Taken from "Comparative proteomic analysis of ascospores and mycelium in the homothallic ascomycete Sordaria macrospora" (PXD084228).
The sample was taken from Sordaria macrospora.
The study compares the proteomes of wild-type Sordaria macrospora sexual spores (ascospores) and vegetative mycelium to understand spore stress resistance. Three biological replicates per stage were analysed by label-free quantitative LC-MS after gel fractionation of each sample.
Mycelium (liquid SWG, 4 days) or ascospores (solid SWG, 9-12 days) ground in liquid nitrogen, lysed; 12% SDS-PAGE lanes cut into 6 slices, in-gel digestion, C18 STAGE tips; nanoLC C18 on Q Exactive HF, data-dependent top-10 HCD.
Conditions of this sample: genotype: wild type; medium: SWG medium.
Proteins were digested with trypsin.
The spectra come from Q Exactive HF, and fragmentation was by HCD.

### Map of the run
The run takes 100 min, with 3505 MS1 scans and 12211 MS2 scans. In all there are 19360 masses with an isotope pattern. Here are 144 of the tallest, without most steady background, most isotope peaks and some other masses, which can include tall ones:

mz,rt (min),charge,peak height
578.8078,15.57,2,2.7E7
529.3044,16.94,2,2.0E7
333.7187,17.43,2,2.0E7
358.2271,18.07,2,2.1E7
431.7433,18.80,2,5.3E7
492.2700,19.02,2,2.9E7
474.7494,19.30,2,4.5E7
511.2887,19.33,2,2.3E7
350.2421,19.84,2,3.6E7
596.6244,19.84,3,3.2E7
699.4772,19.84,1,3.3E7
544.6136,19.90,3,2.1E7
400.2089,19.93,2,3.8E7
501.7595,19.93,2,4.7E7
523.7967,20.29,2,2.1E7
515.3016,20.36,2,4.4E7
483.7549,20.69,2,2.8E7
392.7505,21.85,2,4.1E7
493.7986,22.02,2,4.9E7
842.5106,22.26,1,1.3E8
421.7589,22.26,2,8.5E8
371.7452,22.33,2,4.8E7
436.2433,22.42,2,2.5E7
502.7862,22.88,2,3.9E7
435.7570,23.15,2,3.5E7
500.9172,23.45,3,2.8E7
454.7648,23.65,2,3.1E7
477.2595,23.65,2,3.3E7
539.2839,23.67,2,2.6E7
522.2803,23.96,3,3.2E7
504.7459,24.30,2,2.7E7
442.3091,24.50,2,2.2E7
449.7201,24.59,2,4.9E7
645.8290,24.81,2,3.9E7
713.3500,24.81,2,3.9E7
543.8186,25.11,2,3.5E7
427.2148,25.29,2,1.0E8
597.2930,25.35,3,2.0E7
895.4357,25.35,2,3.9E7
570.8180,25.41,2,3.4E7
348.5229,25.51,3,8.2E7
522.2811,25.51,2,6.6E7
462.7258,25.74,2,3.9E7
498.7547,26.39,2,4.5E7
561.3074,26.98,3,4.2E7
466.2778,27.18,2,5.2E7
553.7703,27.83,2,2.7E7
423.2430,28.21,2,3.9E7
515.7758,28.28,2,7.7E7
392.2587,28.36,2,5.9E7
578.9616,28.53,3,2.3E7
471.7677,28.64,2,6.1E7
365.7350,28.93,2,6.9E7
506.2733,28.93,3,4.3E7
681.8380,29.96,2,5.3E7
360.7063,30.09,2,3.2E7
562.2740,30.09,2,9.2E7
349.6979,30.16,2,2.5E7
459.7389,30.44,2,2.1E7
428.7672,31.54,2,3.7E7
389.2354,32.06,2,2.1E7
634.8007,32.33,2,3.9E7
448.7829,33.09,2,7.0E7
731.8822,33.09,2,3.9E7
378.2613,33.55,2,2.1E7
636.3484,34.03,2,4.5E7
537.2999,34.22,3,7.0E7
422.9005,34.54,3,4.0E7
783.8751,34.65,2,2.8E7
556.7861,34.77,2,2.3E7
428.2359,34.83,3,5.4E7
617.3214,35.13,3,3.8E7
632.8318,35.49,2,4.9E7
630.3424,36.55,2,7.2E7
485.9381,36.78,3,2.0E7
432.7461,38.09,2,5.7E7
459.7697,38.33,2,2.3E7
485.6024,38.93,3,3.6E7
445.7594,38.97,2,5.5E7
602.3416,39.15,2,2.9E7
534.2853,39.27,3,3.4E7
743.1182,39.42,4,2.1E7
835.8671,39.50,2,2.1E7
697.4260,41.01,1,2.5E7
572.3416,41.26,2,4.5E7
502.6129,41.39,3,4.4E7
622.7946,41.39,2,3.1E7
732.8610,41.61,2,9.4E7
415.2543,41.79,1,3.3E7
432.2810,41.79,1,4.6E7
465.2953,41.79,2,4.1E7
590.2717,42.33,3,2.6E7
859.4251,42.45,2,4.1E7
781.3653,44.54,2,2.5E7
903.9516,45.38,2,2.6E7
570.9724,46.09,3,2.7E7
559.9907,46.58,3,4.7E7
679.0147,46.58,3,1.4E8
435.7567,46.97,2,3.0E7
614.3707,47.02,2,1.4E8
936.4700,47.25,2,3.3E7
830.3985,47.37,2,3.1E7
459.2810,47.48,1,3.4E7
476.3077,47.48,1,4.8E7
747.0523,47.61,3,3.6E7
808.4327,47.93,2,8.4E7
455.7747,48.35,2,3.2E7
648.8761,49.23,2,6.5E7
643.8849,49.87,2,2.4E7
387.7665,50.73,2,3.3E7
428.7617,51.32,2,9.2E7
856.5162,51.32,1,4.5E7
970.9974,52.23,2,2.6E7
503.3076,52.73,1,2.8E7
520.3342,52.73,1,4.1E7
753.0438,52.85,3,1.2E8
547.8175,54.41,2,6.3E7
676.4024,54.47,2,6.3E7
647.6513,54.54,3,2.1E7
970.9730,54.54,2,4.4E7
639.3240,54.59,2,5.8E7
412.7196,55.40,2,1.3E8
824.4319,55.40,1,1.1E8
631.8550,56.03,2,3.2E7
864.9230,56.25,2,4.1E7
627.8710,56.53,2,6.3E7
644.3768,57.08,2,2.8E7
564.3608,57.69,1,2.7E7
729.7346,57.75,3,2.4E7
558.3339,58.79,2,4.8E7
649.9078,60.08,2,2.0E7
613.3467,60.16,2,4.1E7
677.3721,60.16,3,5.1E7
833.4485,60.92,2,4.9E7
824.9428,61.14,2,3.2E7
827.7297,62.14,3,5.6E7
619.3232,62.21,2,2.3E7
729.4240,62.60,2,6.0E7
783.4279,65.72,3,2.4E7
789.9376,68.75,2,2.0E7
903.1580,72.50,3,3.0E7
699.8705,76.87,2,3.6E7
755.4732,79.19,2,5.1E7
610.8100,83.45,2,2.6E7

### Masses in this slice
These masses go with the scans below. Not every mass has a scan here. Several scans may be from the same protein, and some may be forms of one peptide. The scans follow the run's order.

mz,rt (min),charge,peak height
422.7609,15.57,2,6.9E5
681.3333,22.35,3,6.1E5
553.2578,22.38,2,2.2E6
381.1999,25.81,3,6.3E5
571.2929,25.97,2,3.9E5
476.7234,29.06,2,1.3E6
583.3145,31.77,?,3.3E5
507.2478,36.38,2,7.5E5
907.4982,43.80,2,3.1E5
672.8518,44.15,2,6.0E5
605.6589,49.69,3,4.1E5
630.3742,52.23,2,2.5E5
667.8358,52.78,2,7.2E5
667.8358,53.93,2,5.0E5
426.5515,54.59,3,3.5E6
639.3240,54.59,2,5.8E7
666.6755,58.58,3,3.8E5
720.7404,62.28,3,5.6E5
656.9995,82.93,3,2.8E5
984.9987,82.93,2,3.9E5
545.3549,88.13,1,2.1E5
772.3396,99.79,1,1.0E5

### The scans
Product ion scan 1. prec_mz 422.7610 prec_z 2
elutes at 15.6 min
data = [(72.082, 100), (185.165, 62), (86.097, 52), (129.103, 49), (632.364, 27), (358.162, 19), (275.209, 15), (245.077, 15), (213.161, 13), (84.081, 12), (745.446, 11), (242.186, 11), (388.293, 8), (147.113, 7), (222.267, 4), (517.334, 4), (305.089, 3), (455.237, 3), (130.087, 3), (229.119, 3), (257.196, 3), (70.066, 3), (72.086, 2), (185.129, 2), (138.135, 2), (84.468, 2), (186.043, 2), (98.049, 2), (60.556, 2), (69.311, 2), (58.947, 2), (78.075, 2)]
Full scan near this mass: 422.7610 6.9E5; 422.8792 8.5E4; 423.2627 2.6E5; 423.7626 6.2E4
Peptide candidates:
  VLDELKK [99%]
From: Ribose-5-phosphate isomerase (SMACR_12866, A0A8S8ZPQ9)
Matched peaks: 147.113: y1 | 275.209: y2 | 388.293: y3 | 517.334: y4 | 632.364: y5 | 745.446: y6 | 213.161: b2 | 129.103: y1-H2O | 130.087: y1-NH3 | 257.196: y2-H2O | 185.165: a2 | 229.119: int. LD | 242.186: int. LK | 245.077: int. DE | 358.162: int. LDE | 72.082: immonium V | 84.081: immonium K-NH3 | 86.097: immonium L/I

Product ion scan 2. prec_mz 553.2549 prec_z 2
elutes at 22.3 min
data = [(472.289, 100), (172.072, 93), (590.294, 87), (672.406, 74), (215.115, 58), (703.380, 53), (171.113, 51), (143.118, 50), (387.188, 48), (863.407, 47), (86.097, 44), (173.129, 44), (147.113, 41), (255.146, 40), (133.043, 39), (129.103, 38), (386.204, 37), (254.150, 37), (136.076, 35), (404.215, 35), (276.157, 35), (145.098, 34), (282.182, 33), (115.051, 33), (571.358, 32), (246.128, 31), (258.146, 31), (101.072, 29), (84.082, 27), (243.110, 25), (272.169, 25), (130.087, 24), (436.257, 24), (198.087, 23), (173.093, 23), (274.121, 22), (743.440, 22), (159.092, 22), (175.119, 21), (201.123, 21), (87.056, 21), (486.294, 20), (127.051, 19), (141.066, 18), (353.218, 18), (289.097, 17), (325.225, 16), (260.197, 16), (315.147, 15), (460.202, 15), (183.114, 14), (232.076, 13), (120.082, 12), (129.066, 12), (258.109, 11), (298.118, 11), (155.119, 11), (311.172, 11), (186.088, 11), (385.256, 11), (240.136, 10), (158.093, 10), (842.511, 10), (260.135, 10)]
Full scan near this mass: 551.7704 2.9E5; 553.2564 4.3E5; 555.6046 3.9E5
Peptide candidates:
  GGGAC(cam)LWQEK [90%]
From: Ribose-5-phosphate isomerase (SMACR_12866, A0A8S8ZPQ9)
Matched peaks: 147.113: y1 | 276.157: y2 | 404.215: y3 | 590.294: y4 | 703.380: y5 | 863.407: y6 | 115.051: b2 | 172.072: b3 | 243.110: b4 | 129.103: y1-H2O | 130.087: y1-NH3 | 258.146: y2-H2O | 386.204: y3-H2O | 387.188: y3-NH3 | 87.056: a2 | 215.115: a4 | 186.088: int. GGA | 289.097: int. GAC(cam) | 460.202: int. C(cam)LW | 84.082: immonium K-NH3 | 86.097: immonium L/I | 101.072: immonium Q | 133.043: immonium C(cam) | 159.092: immonium W

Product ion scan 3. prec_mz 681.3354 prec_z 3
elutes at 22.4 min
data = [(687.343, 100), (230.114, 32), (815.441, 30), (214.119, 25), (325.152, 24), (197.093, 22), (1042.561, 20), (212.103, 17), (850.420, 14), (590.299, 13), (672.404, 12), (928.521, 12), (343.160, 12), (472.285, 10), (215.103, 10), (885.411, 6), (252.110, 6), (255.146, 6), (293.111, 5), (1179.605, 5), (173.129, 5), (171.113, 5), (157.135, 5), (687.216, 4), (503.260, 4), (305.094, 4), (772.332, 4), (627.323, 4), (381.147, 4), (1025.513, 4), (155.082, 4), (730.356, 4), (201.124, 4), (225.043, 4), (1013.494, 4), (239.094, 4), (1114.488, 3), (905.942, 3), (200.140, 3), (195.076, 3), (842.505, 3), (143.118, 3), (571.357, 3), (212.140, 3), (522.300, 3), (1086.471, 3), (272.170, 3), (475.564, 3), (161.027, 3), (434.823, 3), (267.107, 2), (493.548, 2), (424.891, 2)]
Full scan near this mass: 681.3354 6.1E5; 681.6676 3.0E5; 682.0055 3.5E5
Peptide candidates:
  (ac)-ATQYEVEHNIKPSSSGPR [99%]
From: RING-type domain-containing protein (SMACR_03886, A0A8S8ZMA0)
Matched peaks: 272.170: y2 | 503.260: y5 | 590.299: y6 | 687.343: y7 | 815.441: y8 | 928.521: y9 | 1042.561: y10 | 1179.605: y11 | 850.420: y15++ | 215.103: b2 | 343.160: b3 | 1114.488: b9 | 255.146: y2-NH3 | 905.942: y16-NH3++ | 197.093: b2-H2O | 325.152: b3-H2O | 155.082: int. GP | 212.103: int. TQ-H2O | 230.114: int. TQ | 252.110: int. HN | 267.107: int. EH | 293.111: int. YE

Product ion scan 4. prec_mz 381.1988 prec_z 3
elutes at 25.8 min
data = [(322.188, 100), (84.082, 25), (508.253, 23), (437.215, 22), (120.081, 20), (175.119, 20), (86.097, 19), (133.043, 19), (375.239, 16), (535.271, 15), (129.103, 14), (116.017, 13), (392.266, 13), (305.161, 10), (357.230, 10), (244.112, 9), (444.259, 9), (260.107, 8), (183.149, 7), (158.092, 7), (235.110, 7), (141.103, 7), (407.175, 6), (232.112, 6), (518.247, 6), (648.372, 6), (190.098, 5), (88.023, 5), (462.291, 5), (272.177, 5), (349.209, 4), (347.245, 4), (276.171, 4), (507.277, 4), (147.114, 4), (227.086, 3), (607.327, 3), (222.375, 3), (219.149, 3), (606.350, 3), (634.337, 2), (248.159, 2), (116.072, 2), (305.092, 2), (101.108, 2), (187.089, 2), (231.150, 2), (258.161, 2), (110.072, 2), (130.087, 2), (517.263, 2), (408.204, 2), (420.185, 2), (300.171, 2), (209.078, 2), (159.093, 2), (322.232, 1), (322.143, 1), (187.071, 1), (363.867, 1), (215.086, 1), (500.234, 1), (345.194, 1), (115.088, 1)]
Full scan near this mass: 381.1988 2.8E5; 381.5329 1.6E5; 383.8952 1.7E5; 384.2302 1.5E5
Peptide candidates:
  KFVC(cam)VADFR [99%]
From: Ribose-5-phosphate isomerase (SMACR_12866, A0A8S8ZPQ9)
Matched peaks: 175.119: y1 | 322.188: y2 | 437.215: y3 | 508.253: y4 | 607.327: y5 | 276.171: b2 | 375.239: b3 | 535.271: b4 | 634.337: b5 | 158.092: y1-NH3 | 305.161: y2-NH3 | 420.185: y3-NH3 | 258.161: b2-H2O | 357.230: b3-H2O | 517.263: b4-H2O | 518.247: b4-NH3 | 101.108: a1 | 347.245: a3 | 507.277: a4 | 187.071: int. AD | 232.112: int. VC(cam)-CO | 260.107: int. VC(cam) | 407.175: int. FVC(cam) | 84.082: immonium K-NH3 | 120.081: immonium F | 133.043: immonium C(cam)

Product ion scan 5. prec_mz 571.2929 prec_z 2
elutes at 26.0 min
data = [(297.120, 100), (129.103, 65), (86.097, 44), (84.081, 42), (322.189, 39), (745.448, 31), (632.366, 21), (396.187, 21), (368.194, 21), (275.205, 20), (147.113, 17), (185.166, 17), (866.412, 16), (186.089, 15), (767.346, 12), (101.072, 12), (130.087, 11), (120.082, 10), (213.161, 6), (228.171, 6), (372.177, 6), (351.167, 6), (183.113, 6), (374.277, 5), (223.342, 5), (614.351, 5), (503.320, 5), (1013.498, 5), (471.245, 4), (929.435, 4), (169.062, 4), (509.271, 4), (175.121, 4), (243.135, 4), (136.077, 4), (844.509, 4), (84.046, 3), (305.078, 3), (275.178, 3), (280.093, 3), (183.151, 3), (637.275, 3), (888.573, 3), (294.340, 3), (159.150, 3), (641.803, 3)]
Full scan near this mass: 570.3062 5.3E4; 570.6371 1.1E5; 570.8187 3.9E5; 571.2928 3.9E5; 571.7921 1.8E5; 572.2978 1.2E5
Peptide candidates:
  KFVC(cam)VADFR [90%]
From: Ribose-5-phosphate isomerase (SMACR_12866, A0A8S8ZPQ9)
Matched peaks: 175.121: y1 | 322.189: y2 | 767.346: y6 | 866.412: y7 | 1013.498: y8 | 84.081: immonium K-NH3 | 120.082: immonium F

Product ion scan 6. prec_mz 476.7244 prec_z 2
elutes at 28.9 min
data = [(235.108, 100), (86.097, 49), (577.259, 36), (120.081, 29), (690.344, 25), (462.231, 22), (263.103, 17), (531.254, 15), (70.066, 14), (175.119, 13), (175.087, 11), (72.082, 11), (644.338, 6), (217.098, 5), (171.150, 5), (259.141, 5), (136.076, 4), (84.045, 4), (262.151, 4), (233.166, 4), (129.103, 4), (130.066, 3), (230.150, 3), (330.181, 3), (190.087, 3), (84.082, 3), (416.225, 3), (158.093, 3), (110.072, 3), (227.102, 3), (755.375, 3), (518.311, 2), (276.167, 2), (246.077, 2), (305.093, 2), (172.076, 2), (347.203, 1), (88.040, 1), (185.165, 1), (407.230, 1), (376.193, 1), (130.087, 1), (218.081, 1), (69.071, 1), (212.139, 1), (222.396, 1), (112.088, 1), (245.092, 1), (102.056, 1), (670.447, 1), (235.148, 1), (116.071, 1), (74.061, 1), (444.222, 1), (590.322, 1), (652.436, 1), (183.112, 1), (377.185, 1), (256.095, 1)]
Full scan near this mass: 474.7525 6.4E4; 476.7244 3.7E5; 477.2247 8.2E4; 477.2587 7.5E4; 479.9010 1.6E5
Peptide candidates:
  FDIDDATR [99%]
From: Methyltransferase (SMACR_07617, A0A8S8ZZH8)
Matched peaks: 175.119: y1 | 276.167: y2 | 347.203: y3 | 462.231: y4 | 577.259: y5 | 690.344: y6 | 263.103: b2 | 158.093: y1-NH3 | 259.141: y2-NH3 | 330.181: y3-NH3 | 444.222: y4-H2O | 245.092: b2-H2O | 235.108: a2 | 74.061: immonium T | 86.097: immonium L/I | 88.040: immonium D | 112.088: immonium R-NH3 | 120.081: immonium F

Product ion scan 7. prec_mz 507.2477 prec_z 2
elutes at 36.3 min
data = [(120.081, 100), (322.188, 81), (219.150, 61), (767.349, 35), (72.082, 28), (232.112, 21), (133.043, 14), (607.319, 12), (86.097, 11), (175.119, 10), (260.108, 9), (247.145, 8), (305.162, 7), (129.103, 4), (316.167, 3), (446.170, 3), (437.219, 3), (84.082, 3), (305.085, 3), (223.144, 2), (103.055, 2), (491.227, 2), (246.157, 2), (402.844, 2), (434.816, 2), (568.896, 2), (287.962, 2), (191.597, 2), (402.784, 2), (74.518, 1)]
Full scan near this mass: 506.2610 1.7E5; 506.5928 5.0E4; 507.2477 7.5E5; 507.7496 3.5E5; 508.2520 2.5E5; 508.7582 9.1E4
Against scan 5, the neutral mass is about 128.09 Da lighter. The peaks in common include scan 5's y1, y2 and y6.
Peptide candidates:
  FVC(cam)VADFR [99%]
From: Ribose-5-phosphate isomerase (SMACR_12866, A0A8S8ZPQ9)
Matched peaks: 175.119: y1 | 322.188: y2 | 437.219: y3 | 607.319: y5 | 767.349: y6 | 247.145: b2 | 305.162: y2-NH3 | 491.227: y4-NH3 | 219.150: a2 | 232.112: int. VC(cam)-CO | 260.108: int. VC(cam) | 446.170: int. C(cam)VAD | 72.082: immonium V | 120.081: immonium F | 133.043: immonium C(cam)

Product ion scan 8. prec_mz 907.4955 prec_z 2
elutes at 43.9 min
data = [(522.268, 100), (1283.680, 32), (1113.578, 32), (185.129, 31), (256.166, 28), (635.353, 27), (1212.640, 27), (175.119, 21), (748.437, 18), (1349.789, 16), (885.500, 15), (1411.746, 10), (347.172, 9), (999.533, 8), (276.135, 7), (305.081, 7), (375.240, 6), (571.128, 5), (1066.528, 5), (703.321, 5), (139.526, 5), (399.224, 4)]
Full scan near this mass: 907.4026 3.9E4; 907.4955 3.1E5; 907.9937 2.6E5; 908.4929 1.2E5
Peptide candidates:
  LAAFQAVNNHLLPSYR [99%]
From: Ribose-5-phosphate isomerase (SMACR_12866, A0A8S8ZPQ9)
Matched peaks: 175.119: y1 | 522.268: y4 | 635.353: y5 | 748.437: y6 | 885.500: y7 | 999.533: y8 | 1113.578: y9 | 1212.640: y10 | 1283.680: y11 | 1411.746: y12 | 185.129: b2 | 256.166: b3 | 276.135: int. FQ | 347.172: int. AFQ

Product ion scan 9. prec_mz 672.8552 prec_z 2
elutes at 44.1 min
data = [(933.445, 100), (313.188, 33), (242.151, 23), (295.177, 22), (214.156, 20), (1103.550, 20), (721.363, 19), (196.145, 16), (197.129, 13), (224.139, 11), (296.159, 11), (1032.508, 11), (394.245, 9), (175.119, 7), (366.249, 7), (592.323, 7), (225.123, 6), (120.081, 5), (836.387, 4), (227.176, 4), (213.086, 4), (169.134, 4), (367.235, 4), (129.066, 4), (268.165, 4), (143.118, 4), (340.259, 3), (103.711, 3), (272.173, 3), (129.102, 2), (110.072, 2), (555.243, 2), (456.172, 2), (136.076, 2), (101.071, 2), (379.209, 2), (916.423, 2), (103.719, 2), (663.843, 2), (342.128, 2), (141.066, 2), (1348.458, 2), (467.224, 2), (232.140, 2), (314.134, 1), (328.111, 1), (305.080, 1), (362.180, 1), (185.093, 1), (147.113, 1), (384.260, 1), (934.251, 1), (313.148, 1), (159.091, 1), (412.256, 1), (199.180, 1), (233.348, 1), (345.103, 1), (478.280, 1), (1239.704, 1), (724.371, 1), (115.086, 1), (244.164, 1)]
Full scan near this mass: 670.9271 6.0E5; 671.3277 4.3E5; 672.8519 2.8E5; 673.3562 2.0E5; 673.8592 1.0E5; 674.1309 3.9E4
Peptide candidates:
  QLAVPDENVFGR [90%]
From: Uncharacterized protein (SMACR_06622, A0A8S8ZM73)
Matched peaks: 175.119: y1 | 232.140: y2 | 379.209: y3 | 478.280: y4 | 592.323: y5 | 721.363: y6 | 836.387: y7 | 933.445: y8 | 467.224: y8++ | 1032.508: y9 | 1103.550: y10 | 242.151: b2 | 313.188: b3 | 412.256: b4 | 362.180: y3-NH3 | 916.423: y8-NH3 | 224.139: b2-H2O | 225.123: b2-NH3 | 295.177: b3-H2O | 296.159: b3-NH3 | 394.245: b4-H2O | 101.071: a1 | 214.156: a2 | 384.260: a4 | 663.843: p-H2O++ | 169.134: int. VP-CO | 185.093: int. PD-CO | 197.129: int. VP | 213.086: int. PD | 268.165: int. AVP | 342.128: int. PDE | 456.172: int. PDEN | 555.243: int. PDENV | 120.081: immonium F

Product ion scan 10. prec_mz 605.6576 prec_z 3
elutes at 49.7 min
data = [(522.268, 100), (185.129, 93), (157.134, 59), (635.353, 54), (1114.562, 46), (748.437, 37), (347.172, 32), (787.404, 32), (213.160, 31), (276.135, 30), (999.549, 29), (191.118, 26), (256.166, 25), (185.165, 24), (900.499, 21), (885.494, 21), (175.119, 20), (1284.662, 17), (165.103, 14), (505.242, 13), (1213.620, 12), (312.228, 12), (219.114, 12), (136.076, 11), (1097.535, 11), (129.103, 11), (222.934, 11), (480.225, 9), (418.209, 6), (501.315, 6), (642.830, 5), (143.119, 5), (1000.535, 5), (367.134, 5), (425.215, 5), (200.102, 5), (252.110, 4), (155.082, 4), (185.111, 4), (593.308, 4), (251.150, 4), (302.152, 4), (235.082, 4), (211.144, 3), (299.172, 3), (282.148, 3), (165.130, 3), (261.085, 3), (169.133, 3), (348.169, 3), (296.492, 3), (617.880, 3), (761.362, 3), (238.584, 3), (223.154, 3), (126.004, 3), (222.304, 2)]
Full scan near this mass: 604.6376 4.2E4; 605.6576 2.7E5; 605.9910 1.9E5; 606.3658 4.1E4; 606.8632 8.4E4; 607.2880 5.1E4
Relative to scan 8, this peptide measures about 0.97 Da heavier. Shared peaks include that scan's b2, b3, y1, y4, y5, y6 and y7. Moved by the same mass: that scan's y9 to 1114.562, y11 to 1284.662.
Peptide candidates:
  LAAFQAVNN(deam)HLLPSYR [55%]
  LAAFQAVN(deam)NHLLPSYR [45%]
The fragments leave the site open.
From: Ribose-5-phosphate isomerase (SMACR_12866, A0A8S8ZPQ9)
Matched peaks, taking the likeliest candidate: 175.119: y1 | 425.215: y3 | 522.268: y4 | 635.353: y5 | 748.437: y6 | 885.494: y7 | 1114.562: y9 | 1284.662: y11 | 185.129: b2 | 256.166: b3 | 505.242: y4-NH3 | 1097.535: y9-NH3 | 157.134: a2 | 191.118: int. AF-CO | 200.102: int. QA | 211.144: int. LP | 219.114: int. AF | 223.154: int. HL-CO | 251.150: int. HL | 276.135: int. FQ | 299.172: int. QAV | 347.172: int. AFQ | 367.134: int. NN(deam)H | 418.209: int. AAFQ | 480.225: int. NN(deam)HL | 136.076: immonium Y

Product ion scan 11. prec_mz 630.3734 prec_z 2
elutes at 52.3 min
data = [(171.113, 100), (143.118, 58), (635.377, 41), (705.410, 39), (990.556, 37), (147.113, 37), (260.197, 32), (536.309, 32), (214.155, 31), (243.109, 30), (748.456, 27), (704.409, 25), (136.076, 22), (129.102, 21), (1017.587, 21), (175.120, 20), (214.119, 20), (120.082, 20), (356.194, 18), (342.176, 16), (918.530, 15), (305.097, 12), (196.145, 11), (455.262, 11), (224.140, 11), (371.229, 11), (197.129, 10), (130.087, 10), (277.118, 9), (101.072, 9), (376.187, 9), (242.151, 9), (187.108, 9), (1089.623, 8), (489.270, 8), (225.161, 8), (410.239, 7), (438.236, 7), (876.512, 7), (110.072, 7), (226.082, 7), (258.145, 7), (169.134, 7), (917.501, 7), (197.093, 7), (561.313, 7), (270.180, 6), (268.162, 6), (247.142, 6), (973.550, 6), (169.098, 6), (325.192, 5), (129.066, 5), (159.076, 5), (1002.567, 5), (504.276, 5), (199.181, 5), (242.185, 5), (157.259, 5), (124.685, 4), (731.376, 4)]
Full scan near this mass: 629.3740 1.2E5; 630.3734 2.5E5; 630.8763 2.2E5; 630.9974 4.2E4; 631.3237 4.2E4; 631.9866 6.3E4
Peptide candidates:
  VAVNQIVFEIK [99%]
From: Ribosomal protein L10e/L16 domain-containing protein (SMACR_06759, A0A8S8ZLP8)
Matched peaks: 147.113: y1 | 260.197: y2 | 536.309: y4 | 635.377: y5 | 748.456: y6 | 876.512: y7 | 990.556: y8 | 1089.623: y9 | 171.113: b2 | 270.180: b3 | 129.102: y1-H2O | 130.087: y1-NH3 | 371.229: y3-H2O | 973.550: y8-NH3 | 143.118: a2 | 242.185: a3 | 214.119: int. VN | 214.155: int. QI-CO | 242.151: int. QI | 243.109: int. NQ | 247.142: int. VF | 277.118: int. FE | 342.176: int. VNQ | 356.194: int. NQI | 376.187: int. VFE | 455.262: int. VNQI | 489.270: int. IVFE | 101.072: immonium Q | 120.082: immonium F

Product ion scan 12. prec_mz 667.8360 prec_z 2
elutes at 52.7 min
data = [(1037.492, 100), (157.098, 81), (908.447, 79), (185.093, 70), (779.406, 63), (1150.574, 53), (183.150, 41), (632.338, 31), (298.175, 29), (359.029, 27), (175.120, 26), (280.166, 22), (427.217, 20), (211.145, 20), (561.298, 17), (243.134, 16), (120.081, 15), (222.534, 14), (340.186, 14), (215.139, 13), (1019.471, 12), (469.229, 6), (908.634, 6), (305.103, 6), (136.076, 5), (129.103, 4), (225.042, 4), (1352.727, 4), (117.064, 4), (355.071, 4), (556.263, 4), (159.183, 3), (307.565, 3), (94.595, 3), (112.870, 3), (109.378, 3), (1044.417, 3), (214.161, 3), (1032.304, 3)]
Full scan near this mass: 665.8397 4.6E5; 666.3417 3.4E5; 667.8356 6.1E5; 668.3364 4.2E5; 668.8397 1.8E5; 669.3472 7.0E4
Peptide candidates:
  SPLEEFAD(cam)TLR [70%]
From: Small ribosomal subunit protein uS5 (SMACR_07419, A0A8S8ZMB3), if the peptide is right
Matched peaks: 175.120: y1 | 561.298: y4 | 632.338: y5 | 779.406: y6 | 908.447: y7 | 1037.492: y8 | 1150.574: y9 | 185.093: b2 | 298.175: b3 | 427.217: b4 | 556.263: b5 | 1019.471: y8-H2O | 280.166: b3-H2O | 157.098: a2 | 183.150: int. PL-CO | 211.145: int. PL | 215.139: int. TL | 243.134: int. LE | 340.186: int. PLE | 469.229: int. PLEE | 120.081: immonium F

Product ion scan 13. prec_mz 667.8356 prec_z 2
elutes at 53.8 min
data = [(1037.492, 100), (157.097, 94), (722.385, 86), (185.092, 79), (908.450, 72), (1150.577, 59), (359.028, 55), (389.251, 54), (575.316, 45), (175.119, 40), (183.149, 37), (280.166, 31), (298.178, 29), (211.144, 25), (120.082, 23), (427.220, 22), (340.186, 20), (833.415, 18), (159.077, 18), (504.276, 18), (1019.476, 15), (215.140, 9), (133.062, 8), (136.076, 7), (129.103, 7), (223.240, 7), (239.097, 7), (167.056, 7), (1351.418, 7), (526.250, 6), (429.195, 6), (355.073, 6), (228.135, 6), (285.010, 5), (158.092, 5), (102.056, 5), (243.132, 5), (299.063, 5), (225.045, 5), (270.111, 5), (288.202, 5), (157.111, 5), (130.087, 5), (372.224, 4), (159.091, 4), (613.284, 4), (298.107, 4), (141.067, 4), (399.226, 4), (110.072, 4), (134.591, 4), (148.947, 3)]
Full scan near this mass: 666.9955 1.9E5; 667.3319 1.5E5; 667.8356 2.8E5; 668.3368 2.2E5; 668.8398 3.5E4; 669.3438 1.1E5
Peptide candidates:
  SPLEE(cam)FADTLR [90%]
From: Small ribosomal subunit protein uS5 (SMACR_07419, A0A8S8ZMB3)
Matched peaks: 175.119: y1 | 288.202: y2 | 389.251: y3 | 504.276: y4 | 575.316: y5 | 722.385: y6 | 908.450: y7 | 1037.492: y8 | 1150.577: y9 | 185.092: b2 | 298.178: b3 | 427.220: b4 | 613.284: b5 | 158.092: y1-NH3 | 372.224: y3-NH3 | 1019.476: y8-H2O | 280.166: b3-H2O | 157.097: a2 | 399.226: a4 | 183.149: int. PL-CO | 211.144: int. PL | 215.140: int. TL | 340.186: int. PLE | 526.250: int. PLEE(cam) | 102.056: immonium E | 120.082: immonium F

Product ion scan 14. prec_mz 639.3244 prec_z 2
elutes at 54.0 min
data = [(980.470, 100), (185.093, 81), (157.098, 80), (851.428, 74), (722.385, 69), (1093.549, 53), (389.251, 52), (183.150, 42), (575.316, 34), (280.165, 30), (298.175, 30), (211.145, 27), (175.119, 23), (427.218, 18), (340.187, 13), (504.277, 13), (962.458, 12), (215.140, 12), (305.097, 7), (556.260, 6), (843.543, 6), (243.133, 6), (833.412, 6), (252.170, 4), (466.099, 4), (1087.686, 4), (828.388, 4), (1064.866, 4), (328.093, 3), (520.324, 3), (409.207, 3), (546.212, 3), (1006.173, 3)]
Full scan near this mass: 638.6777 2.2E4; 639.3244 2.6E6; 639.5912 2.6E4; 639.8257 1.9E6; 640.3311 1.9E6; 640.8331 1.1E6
Relative to scan 13, the neutral mass is about 57.02 Da lighter. The peaks in common include that scan's b2, b3, b4, y1, y3, y4, y5 and y6. Shifted by that mass: that scan's b5 to 556.260, y7 to 851.428, y8 to 980.470, y9 to 1093.549.
Peptide candidates:
  SPLEEFADTLR [99%]
From: Small ribosomal subunit protein uS5 (SMACR_07419, A0A8S8ZMB3)
Matched peaks: 175.119: y1 | 389.251: y3 | 504.277: y4 | 575.316: y5 | 722.385: y6 | 851.428: y7 | 980.470: y8 | 1093.549: y9 | 185.093: b2 | 298.175: b3 | 427.218: b4 | 556.260: b5 | 833.412: y7-H2O | 962.458: y8-H2O | 280.165: b3-H2O | 409.207: b4-H2O | 157.098: a2 | 183.150: int. PL-CO | 211.145: int. PL | 215.140: int. TL | 243.133: int. LE | 340.187: int. PLE

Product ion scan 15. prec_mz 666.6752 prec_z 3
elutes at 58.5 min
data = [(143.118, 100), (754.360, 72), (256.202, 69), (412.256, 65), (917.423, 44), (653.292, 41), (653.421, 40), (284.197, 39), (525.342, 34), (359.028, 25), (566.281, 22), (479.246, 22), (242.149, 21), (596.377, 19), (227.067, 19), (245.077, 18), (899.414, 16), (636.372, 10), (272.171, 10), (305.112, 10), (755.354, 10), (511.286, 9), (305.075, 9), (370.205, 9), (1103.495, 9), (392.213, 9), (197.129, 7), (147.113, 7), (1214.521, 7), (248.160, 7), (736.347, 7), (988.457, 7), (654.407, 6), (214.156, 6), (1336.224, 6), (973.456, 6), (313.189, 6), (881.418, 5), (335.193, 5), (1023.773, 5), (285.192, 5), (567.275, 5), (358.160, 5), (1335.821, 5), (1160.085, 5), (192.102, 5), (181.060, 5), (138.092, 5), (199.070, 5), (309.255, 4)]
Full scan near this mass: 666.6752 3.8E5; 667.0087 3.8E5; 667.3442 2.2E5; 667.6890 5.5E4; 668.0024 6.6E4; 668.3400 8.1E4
Peptide candidates:
  (cam)-LLQLAGIEDAYTSSSGSTK [75%]
From: Small ribosomal subunit protein uS5 (SMACR_07419, A0A8S8ZMB3), if the peptide is right
Matched peaks: 147.113: y1 | 248.160: y2 | 335.193: y3 | 392.213: y4 | 479.246: y5 | 566.281: y6 | 754.360: y8 | 917.423: y9 | 988.457: y10 | 1103.495: y11 | 284.197: b2 | 412.256: b3 | 525.342: b4 | 596.377: b5 | 736.347: y8-H2O | 899.414: y9-H2O | 1214.521: y12-H2O | 636.372: b6-NH3 | 143.118: a1 | 256.202: a2 | 214.156: int. LQ-CO | 227.067: int. ED-H2O | 242.149: int. LQ | 245.077: int. ED | 313.189: int. QLA | 358.160: int. IED

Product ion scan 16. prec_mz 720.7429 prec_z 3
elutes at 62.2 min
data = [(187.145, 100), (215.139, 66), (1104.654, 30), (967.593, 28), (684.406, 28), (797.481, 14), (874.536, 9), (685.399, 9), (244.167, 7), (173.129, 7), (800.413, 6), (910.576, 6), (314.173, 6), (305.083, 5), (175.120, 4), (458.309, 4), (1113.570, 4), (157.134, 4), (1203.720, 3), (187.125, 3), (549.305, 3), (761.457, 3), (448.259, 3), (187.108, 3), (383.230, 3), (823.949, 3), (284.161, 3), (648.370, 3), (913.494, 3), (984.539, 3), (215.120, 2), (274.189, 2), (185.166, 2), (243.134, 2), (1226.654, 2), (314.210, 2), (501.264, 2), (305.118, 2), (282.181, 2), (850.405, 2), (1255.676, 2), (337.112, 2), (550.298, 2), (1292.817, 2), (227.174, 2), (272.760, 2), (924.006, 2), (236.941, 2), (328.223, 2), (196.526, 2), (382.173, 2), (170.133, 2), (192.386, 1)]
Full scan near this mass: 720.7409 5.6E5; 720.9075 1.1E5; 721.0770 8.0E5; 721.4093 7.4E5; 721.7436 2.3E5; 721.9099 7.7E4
Peptide candidates:
  TLVSLSGPDSVHGIIPEALVR [99%]
From: Uncharacterized protein (SMACR_06622, A0A8S8ZM73)
Matched peaks: 175.120: y1 | 274.189: y2 | 458.309: y4 | 684.406: y6 | 910.576: y8 | 967.593: y9 | 1104.654: y10 | 1203.720: y11 | 823.949: y16++ | 924.006: y18++ | 215.139: b2 | 314.210: b3 | 383.230: b4-H2O | 984.539: b20-H2O++ | 187.145: a2 | 187.108: int. VS | 227.174: int. II | 314.173: int. EAL

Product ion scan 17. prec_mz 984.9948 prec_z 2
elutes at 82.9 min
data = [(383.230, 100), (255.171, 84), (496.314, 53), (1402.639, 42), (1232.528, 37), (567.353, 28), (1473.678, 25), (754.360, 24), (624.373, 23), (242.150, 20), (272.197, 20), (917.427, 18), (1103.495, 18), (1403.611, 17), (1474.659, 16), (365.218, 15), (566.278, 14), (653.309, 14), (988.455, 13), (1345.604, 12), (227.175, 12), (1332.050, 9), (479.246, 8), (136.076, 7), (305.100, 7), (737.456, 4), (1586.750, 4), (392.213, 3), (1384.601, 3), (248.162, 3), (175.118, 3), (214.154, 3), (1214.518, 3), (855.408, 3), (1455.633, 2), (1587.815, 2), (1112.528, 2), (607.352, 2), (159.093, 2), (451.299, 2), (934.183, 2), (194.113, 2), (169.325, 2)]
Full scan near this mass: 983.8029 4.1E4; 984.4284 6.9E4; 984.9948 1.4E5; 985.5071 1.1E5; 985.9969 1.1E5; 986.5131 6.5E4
Peptide candidates:
  (fo)-LLQLAGIEDAYTSSSGSTK [80%]
From: Small ribosomal subunit protein uS5 (SMACR_07419, A0A8S8ZMB3), if the peptide is right
Matched peaks: 248.162: y2 | 392.213: y4 | 479.246: y5 | 566.278: y6 | 653.309: y7 | 754.360: y8 | 917.427: y9 | 988.455: y10 | 1103.495: y11 | 1232.528: y12 | 1345.604: y13 | 1402.639: y14 | 1473.678: y15 | 1586.750: y16 | 255.171: b2 | 383.230: b3 | 496.314: b4 | 567.353: b5 | 624.373: b6 | 737.456: b7 | 1214.518: y12-H2O | 1384.601: y14-H2O | 365.218: b3-H2O | 607.352: b6-NH3 | 227.175: a2 | 214.154: int. LQ-CO | 242.150: int. LQ | 136.076: immonium Y

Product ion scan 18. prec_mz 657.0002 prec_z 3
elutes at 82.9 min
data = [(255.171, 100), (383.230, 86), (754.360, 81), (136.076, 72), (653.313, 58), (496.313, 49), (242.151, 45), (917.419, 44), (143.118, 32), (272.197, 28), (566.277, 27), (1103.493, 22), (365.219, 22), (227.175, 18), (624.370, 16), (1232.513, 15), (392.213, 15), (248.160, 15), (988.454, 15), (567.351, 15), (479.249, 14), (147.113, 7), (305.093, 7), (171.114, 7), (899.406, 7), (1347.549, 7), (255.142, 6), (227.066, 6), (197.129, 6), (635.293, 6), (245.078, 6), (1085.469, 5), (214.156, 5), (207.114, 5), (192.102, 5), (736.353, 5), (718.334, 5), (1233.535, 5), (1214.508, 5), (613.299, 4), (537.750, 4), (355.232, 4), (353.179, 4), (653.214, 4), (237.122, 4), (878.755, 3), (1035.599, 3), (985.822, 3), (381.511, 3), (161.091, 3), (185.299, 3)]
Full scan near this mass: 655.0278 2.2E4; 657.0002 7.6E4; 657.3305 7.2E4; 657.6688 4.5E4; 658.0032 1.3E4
Peptide candidates:
  (fo)-LLQLAGIEDAYTSSSGSTK [85%]
From: Small ribosomal subunit protein uS5 (SMACR_07419, A0A8S8ZMB3)
Matched peaks: 147.113: y1 | 248.160: y2 | 392.213: y4 | 479.249: y5 | 566.277: y6 | 653.313: y7 | 754.360: y8 | 917.419: y9 | 988.454: y10 | 1103.493: y11 | 1232.513: y12 | 255.171: b2 | 383.230: b3 | 496.313: b4 | 567.351: b5 | 624.370: b6 | 635.293: y7-H2O | 736.353: y8-H2O | 899.406: y9-H2O | 1085.469: y11-H2O | 1214.508: y12-H2O | 365.219: b3-H2O | 227.175: a2 | 355.232: a3 | 143.118: int. GI-CO | 171.114: int. GI | 214.156: int. LQ-CO | 227.066: int. ED-H2O | 242.151: int. LQ | 245.078: int. ED | 136.076: immonium Y

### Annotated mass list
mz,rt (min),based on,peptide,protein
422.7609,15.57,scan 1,VLDELKK,Ribose-5-phosphate isomerase (A0A8S8ZPQ9)
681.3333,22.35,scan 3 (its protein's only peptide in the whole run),(ac)-ATQYEVEHNIKPSSSGPR,RING-type domain-containing protein (A0A8S8ZMA0) (rests on one peptide)
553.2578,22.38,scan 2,GGGAC(cam)LWQEK,Ribose-5-phosphate isomerase (A0A8S8ZPQ9)
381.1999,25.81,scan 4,KFVC(cam)VADFR,Ribose-5-phosphate isomerase (A0A8S8ZPQ9)
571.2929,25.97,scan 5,KFVC(cam)VADFR,Ribose-5-phosphate isomerase (A0A8S8ZPQ9)
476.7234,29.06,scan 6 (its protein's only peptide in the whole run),FDIDDATR,Methyltransferase (A0A8S8ZZH8) (rests on one peptide)
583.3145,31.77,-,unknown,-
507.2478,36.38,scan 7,FVC(cam)VADFR,Ribose-5-phosphate isomerase (A0A8S8ZPQ9)
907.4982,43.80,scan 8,LAAFQAVNNHLLPSYR,Ribose-5-phosphate isomerase (A0A8S8ZPQ9)
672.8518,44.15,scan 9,QLAVPDENVFGR,Uncharacterized protein (A0A8S8ZM73)
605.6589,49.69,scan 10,LAAFQAVNN(deam)HLLPSYR (site uncertain),Ribose-5-phosphate isomerase (A0A8S8ZPQ9)
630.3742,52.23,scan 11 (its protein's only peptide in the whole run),VAVNQIVFEIK,Ribosomal protein L10e/L16 domain-containing protein (A0A8S8ZLP8) (rests on one peptide)
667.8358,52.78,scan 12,SPLEEFAD(cam)TLR (uncertain),"Small ribosomal subunit protein uS5 (A0A8S8ZMB3), if the peptide is right"
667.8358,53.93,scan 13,SPLEE(cam)FADTLR,Small ribosomal subunit protein uS5 (A0A8S8ZMB3)
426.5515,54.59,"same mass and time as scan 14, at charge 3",SPLEEFADTLR,Small ribosomal subunit protein uS5 (A0A8S8ZMB3)
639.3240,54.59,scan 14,SPLEEFADTLR,Small ribosomal subunit protein uS5 (A0A8S8ZMB3)
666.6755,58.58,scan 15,(cam)-LLQLAGIEDAYTSSSGSTK (uncertain),"Small ribosomal subunit protein uS5 (A0A8S8ZMB3), if the peptide is right"
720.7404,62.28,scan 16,TLVSLSGPDSVHGIIPEALVR,Uncharacterized protein (A0A8S8ZM73)
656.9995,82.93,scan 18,(fo)-LLQLAGIEDAYTSSSGSTK,Small ribosomal subunit protein uS5 (A0A8S8ZMB3)
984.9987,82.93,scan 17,(fo)-LLQLAGIEDAYTSSSGSTK (uncertain),"Small ribosomal subunit protein uS5 (A0A8S8ZMB3), if the peptide is right"
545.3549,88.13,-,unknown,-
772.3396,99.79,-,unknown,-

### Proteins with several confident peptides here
- Scans 1, 2, 4, 5, 7, 8 and 10: 5 peptides of Ribose-5-phosphate isomerase (SMACR_12866, A0A8S8ZPQ9). These scans cover residues 125-140, 219-228, 236-244 and 273-279 of its 391 residues.
- Scans 9 and 16: 2 peptides of Uncharacterized protein (SMACR_06622, A0A8S8ZM73). These scans cover residues 71-91 and 123-134 of its 253 residues.
- Scans 13, 14 and 18: 2 peptides of Small ribosomal subunit protein uS5 (SMACR_07419, A0A8S8ZMB3). These scans cover residues 197-215 and 248-258 of its 265 residues. Scans 12, 15 and 17 may belong here too.